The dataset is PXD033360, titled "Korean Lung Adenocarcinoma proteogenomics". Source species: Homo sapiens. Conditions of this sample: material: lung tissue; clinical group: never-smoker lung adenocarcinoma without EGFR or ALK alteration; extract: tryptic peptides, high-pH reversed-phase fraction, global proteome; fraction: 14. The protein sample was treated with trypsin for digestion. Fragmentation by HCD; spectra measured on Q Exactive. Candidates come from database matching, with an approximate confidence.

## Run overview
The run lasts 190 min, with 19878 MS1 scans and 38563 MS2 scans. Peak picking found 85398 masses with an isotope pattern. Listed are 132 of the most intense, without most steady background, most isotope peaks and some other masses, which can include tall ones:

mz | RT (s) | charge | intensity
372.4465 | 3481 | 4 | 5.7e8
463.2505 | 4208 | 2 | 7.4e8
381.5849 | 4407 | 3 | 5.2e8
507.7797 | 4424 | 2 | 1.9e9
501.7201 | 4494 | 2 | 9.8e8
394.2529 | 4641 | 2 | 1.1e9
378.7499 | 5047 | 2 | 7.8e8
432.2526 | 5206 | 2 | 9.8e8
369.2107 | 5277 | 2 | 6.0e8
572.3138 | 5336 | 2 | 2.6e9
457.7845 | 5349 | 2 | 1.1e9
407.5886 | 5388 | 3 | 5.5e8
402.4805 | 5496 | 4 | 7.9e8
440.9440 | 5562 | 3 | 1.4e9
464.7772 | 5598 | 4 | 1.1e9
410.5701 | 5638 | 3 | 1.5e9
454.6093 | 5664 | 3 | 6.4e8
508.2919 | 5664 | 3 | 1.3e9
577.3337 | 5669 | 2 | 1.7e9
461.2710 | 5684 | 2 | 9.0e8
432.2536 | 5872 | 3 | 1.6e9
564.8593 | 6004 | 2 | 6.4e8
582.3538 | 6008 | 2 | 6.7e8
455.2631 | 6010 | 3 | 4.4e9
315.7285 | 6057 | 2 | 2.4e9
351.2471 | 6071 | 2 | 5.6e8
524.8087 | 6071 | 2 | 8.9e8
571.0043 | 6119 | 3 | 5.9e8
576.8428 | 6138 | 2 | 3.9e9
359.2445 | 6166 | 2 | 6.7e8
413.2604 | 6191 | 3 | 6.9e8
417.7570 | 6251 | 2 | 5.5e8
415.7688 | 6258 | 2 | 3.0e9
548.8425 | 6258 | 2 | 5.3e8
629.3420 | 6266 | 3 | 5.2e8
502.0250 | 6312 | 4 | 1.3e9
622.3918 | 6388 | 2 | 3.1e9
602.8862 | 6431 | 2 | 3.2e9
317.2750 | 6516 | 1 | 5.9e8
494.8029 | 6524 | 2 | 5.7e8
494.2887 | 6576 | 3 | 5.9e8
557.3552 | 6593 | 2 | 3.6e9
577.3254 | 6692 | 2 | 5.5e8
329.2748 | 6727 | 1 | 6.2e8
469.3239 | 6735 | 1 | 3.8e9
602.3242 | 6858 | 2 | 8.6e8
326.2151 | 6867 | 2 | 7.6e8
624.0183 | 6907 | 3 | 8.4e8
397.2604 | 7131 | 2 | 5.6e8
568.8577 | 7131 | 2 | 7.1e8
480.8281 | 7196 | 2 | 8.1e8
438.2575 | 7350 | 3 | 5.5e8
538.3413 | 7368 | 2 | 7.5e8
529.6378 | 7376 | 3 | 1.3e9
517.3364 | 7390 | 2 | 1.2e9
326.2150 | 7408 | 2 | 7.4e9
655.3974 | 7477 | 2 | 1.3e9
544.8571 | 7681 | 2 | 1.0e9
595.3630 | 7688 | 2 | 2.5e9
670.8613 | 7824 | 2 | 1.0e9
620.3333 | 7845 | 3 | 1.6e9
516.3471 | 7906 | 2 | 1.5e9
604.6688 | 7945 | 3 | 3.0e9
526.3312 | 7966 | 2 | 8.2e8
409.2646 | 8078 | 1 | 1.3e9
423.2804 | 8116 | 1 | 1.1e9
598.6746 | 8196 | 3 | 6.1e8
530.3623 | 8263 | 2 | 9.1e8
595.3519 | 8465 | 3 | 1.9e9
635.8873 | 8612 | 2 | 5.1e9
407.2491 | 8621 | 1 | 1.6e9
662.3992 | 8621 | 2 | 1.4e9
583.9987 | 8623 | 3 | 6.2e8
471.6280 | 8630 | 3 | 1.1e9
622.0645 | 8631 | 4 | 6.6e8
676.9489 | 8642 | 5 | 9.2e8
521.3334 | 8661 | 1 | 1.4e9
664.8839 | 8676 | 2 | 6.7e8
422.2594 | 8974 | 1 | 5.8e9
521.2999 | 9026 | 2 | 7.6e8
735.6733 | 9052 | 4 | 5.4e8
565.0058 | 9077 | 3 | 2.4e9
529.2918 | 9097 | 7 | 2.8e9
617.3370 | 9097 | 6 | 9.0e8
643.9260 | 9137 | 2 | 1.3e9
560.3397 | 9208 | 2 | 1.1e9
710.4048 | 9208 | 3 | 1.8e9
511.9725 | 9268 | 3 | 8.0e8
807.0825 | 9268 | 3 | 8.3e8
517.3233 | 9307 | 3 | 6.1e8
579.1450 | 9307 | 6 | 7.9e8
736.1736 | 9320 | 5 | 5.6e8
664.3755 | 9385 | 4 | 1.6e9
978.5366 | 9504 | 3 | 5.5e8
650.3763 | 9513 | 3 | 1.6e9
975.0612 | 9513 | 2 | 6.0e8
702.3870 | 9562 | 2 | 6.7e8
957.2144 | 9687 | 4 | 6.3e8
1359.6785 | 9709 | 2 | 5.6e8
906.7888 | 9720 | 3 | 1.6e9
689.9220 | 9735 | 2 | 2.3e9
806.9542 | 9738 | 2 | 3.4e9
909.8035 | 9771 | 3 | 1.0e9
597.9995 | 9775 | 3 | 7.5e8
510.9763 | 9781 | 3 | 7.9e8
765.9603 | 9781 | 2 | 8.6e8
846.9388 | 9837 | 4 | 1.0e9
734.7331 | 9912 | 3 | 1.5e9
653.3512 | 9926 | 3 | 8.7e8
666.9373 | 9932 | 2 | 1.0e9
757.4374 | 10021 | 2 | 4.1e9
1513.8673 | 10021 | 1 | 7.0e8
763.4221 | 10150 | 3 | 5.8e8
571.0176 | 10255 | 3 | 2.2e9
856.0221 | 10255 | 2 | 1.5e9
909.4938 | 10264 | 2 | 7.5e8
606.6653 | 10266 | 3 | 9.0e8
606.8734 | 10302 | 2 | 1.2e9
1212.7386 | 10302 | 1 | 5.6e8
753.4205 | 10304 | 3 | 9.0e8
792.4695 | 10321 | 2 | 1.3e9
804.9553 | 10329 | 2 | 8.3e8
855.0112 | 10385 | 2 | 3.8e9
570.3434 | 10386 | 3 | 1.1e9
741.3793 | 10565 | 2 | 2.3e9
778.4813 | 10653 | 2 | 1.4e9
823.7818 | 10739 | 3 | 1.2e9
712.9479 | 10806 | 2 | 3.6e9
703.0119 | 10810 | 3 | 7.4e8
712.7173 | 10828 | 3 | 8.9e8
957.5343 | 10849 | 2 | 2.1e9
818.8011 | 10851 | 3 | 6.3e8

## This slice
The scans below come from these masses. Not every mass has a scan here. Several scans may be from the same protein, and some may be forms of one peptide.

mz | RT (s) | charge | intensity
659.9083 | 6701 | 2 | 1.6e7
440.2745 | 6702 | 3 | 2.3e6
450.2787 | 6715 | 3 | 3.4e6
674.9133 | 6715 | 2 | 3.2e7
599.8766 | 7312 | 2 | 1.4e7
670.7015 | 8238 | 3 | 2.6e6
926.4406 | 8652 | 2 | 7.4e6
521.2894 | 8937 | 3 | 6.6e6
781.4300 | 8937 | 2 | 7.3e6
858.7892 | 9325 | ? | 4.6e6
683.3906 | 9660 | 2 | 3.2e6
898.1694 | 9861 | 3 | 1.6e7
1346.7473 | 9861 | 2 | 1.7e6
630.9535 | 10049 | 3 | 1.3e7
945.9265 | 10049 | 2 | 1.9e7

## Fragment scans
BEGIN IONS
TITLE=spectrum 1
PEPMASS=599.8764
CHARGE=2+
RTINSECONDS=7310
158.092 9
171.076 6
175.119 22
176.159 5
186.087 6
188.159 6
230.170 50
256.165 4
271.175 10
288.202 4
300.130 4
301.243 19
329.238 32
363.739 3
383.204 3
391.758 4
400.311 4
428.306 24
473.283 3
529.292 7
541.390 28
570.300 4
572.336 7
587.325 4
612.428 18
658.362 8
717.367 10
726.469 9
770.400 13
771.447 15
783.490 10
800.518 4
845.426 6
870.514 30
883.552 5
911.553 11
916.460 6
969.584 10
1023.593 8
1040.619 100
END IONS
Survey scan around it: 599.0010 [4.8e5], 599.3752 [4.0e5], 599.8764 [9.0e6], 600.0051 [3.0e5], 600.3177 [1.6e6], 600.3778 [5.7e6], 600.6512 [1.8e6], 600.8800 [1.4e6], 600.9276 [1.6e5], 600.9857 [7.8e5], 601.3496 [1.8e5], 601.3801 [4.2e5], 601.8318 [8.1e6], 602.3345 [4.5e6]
Fragment assignments: 175.12 y1 +R; 288.20 y2 +I; 473.28 y4 +GQ; 587.33 y5 +N; 658.36 y6 +A; 771.45 y7 +L; 870.51 y8 +V; 329.24 b1 +(tmt)-V; 428.31 b2 +V; 541.39 b3 +L; 612.43 b4 +A; 726.47 b5 +N; 783.49 b6 +G; 911.55 b7 +Q; 158.09 y1-17; 271.18 y2-17; 570.30 y5-17; 301.24 a1; 400.31 a2; 883.55 a7; 186.09 internal AN; 300.13 internal NGQ; 230.17 tag ion
Best candidate: (tmt)-VVLANGQIR, 99%
Protein: IgGFc-binding protein (FCGBP, Q9Y6R7)

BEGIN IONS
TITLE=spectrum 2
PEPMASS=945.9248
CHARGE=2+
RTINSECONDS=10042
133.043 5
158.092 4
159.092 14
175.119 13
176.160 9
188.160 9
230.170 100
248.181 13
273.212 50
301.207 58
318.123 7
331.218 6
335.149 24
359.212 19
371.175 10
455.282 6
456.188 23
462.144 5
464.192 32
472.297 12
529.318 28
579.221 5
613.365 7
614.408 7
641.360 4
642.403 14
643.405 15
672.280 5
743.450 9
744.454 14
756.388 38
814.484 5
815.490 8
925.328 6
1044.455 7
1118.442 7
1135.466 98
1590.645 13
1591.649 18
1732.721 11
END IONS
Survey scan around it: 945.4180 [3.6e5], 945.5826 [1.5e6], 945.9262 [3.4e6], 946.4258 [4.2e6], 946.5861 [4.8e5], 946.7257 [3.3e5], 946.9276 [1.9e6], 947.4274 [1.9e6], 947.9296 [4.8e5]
Fragment assignments: 175.12 y1 +R; 335.15 y2 +C(cam); 464.19 y3 +E; 579.22 y4 +D; 925.33 y6 +C(cam)W; 1135.47 y8 +PL; 1590.65 y12; 301.21 b1 +(tmt)-A; 455.28 b3 +PG; 641.36 b4 +W; 756.39 b5 +D; 158.09 y1-17; 318.12 y2-17; 1118.44 y8-17; 273.21 a1; 613.37 a4; 371.18 internal PLC(cam); 456.19 internal PGWD; 462.14 internal C(cam)WD; 672.28 internal PLC(cam)WD; 133.04 immonium C(cam); 159.09 immonium W; 230.17 tag ion; 1591.65 y12 iso1
Best candidate: (tmt)-APGWDPLC(cam)WDEC(cam)R, 99%
Protein: IgGFc-binding protein (FCGBP, Q9Y6R7)

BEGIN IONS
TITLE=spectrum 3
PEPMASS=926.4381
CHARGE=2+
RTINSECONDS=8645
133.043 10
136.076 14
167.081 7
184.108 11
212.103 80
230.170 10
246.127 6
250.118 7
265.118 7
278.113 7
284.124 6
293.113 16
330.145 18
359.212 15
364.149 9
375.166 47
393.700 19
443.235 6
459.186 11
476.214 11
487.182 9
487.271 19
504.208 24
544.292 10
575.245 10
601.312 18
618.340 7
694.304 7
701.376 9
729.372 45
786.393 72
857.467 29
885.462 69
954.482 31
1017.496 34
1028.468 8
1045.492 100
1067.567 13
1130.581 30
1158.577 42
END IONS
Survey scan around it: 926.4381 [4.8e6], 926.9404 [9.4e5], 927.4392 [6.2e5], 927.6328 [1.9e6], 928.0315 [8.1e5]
Fragment assignments: 694.30 y6; 359.21 b1 +(tmt)-E; 487.27 b2 +Q; 544.29 b3 +G; 601.31 b4 +G; 729.37 b5 +Q; 786.39 b6 +G; 885.46 b7 +V; 1045.49 b8 +C(cam); 1158.58 b9 +L; 1028.47 b8-17; 701.38 a5; 857.47 a7; 1017.50 a8; 1130.58 a9; 184.11 internal PN-28; 212.10 internal PN; 250.12 internal NY-28; 265.12 internal YE-28; 278.11 internal NY; 293.11 internal YE; 364.15 internal YEA; 375.17 internal PNY; 504.21 internal PNYE; 575.25 internal PNYEA; 133.04 immonium C(cam); 136.08 immonium Y; 230.17 tag ion
Best candidate: (tmt)-EQGGQGVC(cam)LPNYEAT, 99%
Protein: IgGFc-binding protein (FCGBP, Q9Y6R7)

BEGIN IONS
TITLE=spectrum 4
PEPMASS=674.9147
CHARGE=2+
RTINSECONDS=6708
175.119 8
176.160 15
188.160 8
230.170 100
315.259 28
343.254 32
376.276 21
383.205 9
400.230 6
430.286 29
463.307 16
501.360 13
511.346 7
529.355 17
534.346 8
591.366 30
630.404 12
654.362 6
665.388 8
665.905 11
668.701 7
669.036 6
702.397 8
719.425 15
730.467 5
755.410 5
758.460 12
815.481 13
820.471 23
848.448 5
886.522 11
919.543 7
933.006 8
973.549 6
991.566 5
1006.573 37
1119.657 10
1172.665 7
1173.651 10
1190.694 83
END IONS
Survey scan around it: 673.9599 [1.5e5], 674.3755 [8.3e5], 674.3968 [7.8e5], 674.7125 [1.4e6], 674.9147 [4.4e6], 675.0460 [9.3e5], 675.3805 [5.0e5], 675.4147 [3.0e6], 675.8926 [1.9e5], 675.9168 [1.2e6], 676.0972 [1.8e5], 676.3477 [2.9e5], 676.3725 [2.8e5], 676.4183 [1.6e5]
Fragment assignments: 376.28 y1 +K(tmt); 463.31 y2 +S; 534.35 y3 +A; 591.37 y4 +G; 719.43 y5 +Q; 820.47 y6 +T; 919.54 y7 +V; 1006.57 y8 +S; 343.25 b1 +(tmt)-I; 430.29 b2 +S; 529.36 b3 +V; 630.40 b4 +T; 758.46 b5 +Q; 815.48 b6 +G; 886.52 b7 +A; 973.55 b8 +S; 702.40 y5-17; 511.35 b3-18; 315.26 a1; 501.36 a3; 730.47 a5; 665.91 parent-18^2; 230.17 tag ion
Best candidate: (tmt)-ISVTQGASK(tmt), 99%
Protein: IgGFc-binding protein (FCGBP, Q9Y6R7)

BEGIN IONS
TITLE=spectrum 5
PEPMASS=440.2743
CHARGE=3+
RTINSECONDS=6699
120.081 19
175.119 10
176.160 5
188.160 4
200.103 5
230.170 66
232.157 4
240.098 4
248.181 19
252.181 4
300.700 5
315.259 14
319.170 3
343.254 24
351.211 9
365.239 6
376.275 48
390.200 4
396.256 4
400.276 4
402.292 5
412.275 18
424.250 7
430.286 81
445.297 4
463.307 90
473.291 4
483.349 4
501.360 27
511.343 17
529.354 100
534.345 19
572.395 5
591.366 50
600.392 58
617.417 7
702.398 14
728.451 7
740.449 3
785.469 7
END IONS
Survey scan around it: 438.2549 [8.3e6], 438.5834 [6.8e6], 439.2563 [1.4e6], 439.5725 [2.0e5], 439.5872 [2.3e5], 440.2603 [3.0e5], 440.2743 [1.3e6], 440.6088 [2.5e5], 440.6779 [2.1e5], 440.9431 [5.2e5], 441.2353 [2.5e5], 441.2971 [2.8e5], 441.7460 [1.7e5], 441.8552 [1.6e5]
Fragment assignments: 376.28 y1 +K(tmt); 463.31 y2 +S; 232.16 y2^2; 534.35 y3 +A; 591.37 y4 +G; 343.25 b1 +(tmt)-I; 430.29 b2 +S; 529.35 b3 +V; 600.39 b4 +A; 728.45 b5 +Q; 785.47 b6 +G; 445.30 y2-18; 702.40 y5-17; 351.21 y5-18^2; 412.28 b2-18; 511.34 b3-18; 315.26 a1; 402.29 a2; 501.36 a3; 572.40 a4; 200.10 internal AQ; 230.17 tag ion
Best candidate: (tmt)-ISVAQGASK(tmt), 99%
Protein: IgGFc-binding protein (FCGBP, Q9Y6R7)

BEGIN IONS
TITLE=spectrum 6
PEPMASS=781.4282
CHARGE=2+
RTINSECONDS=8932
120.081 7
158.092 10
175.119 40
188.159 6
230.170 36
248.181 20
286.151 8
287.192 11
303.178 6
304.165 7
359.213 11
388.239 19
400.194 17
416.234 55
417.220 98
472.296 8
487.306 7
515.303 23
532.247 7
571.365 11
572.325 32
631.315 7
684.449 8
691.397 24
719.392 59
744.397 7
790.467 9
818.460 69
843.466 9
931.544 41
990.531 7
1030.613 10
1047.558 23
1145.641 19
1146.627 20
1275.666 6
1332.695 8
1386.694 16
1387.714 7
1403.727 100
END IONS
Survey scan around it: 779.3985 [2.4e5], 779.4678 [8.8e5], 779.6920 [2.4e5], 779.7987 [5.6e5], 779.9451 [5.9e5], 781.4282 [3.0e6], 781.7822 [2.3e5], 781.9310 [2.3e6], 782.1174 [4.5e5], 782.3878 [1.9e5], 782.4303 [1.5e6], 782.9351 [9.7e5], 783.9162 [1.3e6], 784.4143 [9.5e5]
Fragment assignments: 175.12 y1 +R; 303.18 y2 +Q; 417.22 y3 +N; 532.25 y4 +D; 631.32 y5 +V; 744.40 y6 +L; 843.47 y7 +V; 990.53 y8 +F; 1047.56 y9 +G; 1146.63 y10 +V; 1275.67 y11 +E; 287.19 b1 +(tmt)-G; 416.23 b2 +E; 515.30 b3 +V; 572.33 b4 +G; 719.39 b5 +F; 818.46 b6 +V; 931.54 b7 +L; 1030.61 b8 +V; 1145.64 b9 +D; 158.09 y1-17; 286.15 y2-17; 400.19 y3-17; 388.24 a2; 487.31 a3; 691.40 a5; 790.47 a6; 304.17 internal VGF; 120.08 immonium F; 230.17 tag ion
Best candidate: (tmt)-GEVGFVLVDNQR, 99%
Protein: IgGFc-binding protein (FCGBP, Q9Y6R7)

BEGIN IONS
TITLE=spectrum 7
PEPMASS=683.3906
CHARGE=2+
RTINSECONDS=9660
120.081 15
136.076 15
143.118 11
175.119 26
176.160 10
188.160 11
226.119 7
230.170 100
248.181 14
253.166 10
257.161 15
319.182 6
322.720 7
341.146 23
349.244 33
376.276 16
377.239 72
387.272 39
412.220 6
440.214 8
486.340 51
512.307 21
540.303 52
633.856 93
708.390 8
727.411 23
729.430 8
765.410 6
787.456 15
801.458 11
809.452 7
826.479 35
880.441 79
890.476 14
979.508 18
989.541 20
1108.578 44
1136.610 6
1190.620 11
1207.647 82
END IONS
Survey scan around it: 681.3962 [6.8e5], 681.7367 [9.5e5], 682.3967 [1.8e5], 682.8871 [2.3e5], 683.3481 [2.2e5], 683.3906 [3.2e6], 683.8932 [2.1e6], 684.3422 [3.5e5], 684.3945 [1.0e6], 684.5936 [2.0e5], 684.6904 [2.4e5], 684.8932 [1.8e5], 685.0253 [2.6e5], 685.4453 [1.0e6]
Fragment assignments: 387.27 y3 +LRV; 486.34 y4 +V; 729.43 y7 +AGD; 826.48 y8 +P; 989.54 y9 +Y; 377.24 b1 +(tmt)-F; 540.30 b2 +Y; 708.39 b4 +PA; 765.41 b5 +G; 880.44 b6 +D; 979.51 b7 +V; 257.16 y2-17; 809.45 y8-17; 349.24 a1; 512.31 a2; 226.12 internal PAG; 341.15 internal PAGD; 440.21 internal PAGDV; 120.08 immonium F; 136.08 immonium Y; 230.17 tag ion
Best candidate: (tmt)-FYPAGDVLRV, 99%
Protein: IgGFc-binding protein (FCGBP, Q9Y6R7)

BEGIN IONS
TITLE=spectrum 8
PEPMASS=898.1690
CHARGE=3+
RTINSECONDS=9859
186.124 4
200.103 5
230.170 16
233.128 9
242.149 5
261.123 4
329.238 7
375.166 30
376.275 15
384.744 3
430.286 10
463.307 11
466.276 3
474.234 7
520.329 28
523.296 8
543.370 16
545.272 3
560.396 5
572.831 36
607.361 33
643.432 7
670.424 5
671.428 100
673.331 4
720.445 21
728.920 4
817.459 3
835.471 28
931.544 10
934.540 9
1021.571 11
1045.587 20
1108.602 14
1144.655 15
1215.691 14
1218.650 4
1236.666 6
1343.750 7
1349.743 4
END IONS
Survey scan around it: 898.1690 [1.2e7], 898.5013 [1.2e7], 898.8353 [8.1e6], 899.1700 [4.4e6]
Fragment assignments: 376.28 y1 +K(tmt); 463.31 y2 +S; 520.33 y3 +G; 607.36 y4 +S; 720.45 y5 +L; 835.47 y6 +D; 934.54 y7 +V; 1021.57 y8 +S; 1108.60 y9 +S; 1236.67 y10 +Q; 1349.74 y11 +L; 329.24 b1 +(tmt)-V; 430.29 b2 +T; 543.37 b3 +L; 671.43 b4 +Q; 931.54 b6 +PY; 1045.59 b7 +N; 1144.66 b8 +V; 1215.69 b9 +A; 1343.75 b10 +Q; 817.46 y6-18; 1218.65 y10-18; 643.43 a4; 200.10 internal AQ; 233.13 internal PY-28; 242.15 internal LQ; 261.12 internal PY; 375.17 internal PYN; 474.23 internal PYNV; 545.27 internal PYNVA; 673.33 internal PYNVAQ; 230.17 tag ion
Best candidate: (tmt)-VTLQPYNVAQLQSSVDLSGSK(tmt), 99%
Protein: IgGFc-binding protein (FCGBP, Q9Y6R7)

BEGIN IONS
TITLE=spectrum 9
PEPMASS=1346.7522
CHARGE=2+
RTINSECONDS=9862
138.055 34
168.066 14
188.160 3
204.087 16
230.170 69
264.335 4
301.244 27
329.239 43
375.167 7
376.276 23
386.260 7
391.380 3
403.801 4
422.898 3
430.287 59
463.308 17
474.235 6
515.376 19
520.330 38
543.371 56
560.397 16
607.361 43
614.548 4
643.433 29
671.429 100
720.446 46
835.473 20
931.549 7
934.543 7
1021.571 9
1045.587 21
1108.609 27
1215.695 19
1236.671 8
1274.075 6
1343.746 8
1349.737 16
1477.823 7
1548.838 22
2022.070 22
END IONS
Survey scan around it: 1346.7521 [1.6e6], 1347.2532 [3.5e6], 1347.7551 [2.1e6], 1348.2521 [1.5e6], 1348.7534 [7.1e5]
The same neutral mass as scan 8, in a different charge state and at about the same time. Shared peaks include scan 8's y4, y5, y6, y7, y8, y9, y10 and y11.
Fragment assignments: 376.28 y1 +K(tmt); 463.31 y2 +S; 520.33 y3 +G; 607.36 y4 +S; 720.45 y5 +L; 835.47 y6 +D; 934.54 y7 +V; 1021.57 y8 +S; 1108.61 y9 +S; 1236.67 y10 +Q; 1349.74 y11 +L; 1548.84 y13 +AQ; 2022.07 y17; 329.24 b1 +(tmt)-V; 430.29 b2 +T; 543.37 b3 +L; 671.43 b4 +Q; 931.55 b6 +PY; 1045.59 b7 +N; 1215.70 b9 +VA; 1343.75 b10 +Q; 301.24 a1; 515.38 a3; 643.43 a4; 375.17 internal PYN; 474.24 internal PYNV; 230.17 tag ion
Best candidate: (tmt)-VTLQPYNVAQLQSSVDLSGSK(tmt), 99%
Protein: IgGFc-binding protein (FCGBP, Q9Y6R7)

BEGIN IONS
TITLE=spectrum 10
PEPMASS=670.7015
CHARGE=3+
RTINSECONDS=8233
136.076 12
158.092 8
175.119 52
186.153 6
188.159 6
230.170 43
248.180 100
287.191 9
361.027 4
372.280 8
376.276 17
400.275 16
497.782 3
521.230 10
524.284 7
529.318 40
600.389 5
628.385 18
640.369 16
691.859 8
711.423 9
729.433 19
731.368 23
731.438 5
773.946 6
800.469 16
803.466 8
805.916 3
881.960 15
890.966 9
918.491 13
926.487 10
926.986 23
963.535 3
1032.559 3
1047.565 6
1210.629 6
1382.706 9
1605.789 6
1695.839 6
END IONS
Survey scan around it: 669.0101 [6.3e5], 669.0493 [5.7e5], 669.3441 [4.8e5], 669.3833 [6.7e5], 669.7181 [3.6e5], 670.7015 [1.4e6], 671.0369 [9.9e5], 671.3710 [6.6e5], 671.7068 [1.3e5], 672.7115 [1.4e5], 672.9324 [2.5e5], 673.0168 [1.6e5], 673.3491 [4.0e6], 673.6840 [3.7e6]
Fragment assignments: 175.12 y1 +R; 729.43 y6; 800.47 y7 +A; 529.32 y9^2 +TR; 287.19 b1 +(tmt)-G; 1210.63 b9; 918.49 b15^2; 158.09 y1-17; 711.42 y6-18; 136.08 immonium Y; 230.17 tag ion
Best candidate: (tmt)-GSQ(deam)TVSYTRAVRVEAR, 50%
Protein: IgGFc-binding protein (FCGBP, Q9Y6R7), if the peptide is right

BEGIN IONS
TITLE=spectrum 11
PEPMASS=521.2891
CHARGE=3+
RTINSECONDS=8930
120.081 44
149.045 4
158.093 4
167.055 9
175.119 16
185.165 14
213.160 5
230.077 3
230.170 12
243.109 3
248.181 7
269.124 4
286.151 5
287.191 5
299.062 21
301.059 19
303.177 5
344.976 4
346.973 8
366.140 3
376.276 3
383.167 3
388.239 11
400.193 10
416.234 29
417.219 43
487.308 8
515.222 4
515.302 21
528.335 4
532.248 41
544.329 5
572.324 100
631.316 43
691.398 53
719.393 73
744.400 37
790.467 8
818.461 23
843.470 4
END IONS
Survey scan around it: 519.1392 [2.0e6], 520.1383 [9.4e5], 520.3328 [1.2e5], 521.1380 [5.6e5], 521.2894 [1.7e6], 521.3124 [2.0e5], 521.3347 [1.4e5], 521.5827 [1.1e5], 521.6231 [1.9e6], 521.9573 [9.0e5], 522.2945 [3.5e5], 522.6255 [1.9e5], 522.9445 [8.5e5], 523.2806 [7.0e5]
Same neutral mass as scan 6, in a different charge state and at about the same time. The peaks in common include scan 6's b6, y1, y2, y3, y4, y5, y6 and y7.
Fragment assignments: 175.12 y1 +R; 303.18 y2 +Q; 417.22 y3 +N; 532.25 y4 +D; 631.32 y5 +V; 744.40 y6 +L; 843.47 y7 +V; 287.19 b1 +(tmt)-G; 416.23 b2 +E; 515.30 b3 +V; 572.32 b4 +G; 719.39 b5 +F; 818.46 b6 +V; 158.09 y1-17; 286.15 y2-17; 400.19 y3-17; 515.22 y4-17; 388.24 a2; 487.31 a3; 544.33 a4; 691.40 a5; 790.47 a6; 185.17 internal VL-28; 213.16 internal VL; 230.08 internal DN; 243.11 internal NQ; 120.08 immonium F; 230.17 tag ion
Best candidate: (tmt)-GEVGFVLVDNQR, 99%
Protein: IgGFc-binding protein (FCGBP, Q9Y6R7)

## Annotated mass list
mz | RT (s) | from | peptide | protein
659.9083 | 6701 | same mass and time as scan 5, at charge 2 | (tmt)-ISVAQGASK(tmt) | FCGBP
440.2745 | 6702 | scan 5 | (tmt)-ISVAQGASK(tmt) | FCGBP
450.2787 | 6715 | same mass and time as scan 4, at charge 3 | (tmt)-ISVTQGASK(tmt) | FCGBP
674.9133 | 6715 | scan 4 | (tmt)-ISVTQGASK(tmt) | FCGBP
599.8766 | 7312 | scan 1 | (tmt)-VVLANGQIR | FCGBP
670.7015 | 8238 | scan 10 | (tmt)-GSQ(deam)TVSYTRAVRVEAR (only a guess) | FCGBP, if the peptide is right
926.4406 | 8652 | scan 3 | (tmt)-EQGGQGVC(cam)LPNYEAT | FCGBP
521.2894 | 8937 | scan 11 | (tmt)-GEVGFVLVDNQR | FCGBP
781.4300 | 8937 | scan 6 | (tmt)-GEVGFVLVDNQR | FCGBP
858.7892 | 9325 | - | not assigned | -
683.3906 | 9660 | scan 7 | (tmt)-FYPAGDVLRV | FCGBP
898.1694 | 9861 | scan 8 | (tmt)-VTLQPYNVAQLQSSVDLSGSK(tmt) | FCGBP
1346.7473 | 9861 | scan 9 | (tmt)-VTLQPYNVAQLQSSVDLSGSK(tmt) | FCGBP
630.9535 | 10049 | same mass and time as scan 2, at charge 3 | (tmt)-APGWDPLC(cam)WDEC(cam)R | FCGBP
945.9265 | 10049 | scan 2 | (tmt)-APGWDPLC(cam)WDEC(cam)R | FCGBP

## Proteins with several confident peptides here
- Scans 1, 2, 3, 4, 5, 6, 7, 8, 9 and 11: 8 peptides of IgGFc-binding protein (FCGBP, Q9Y6R7). These scans cover residues 184-213, 545-556, 1340-1348, 1658-1672, 1772-1780, 1846-1858 and 4174-4182 of its 5405 residues. Scan 10 may belong here too.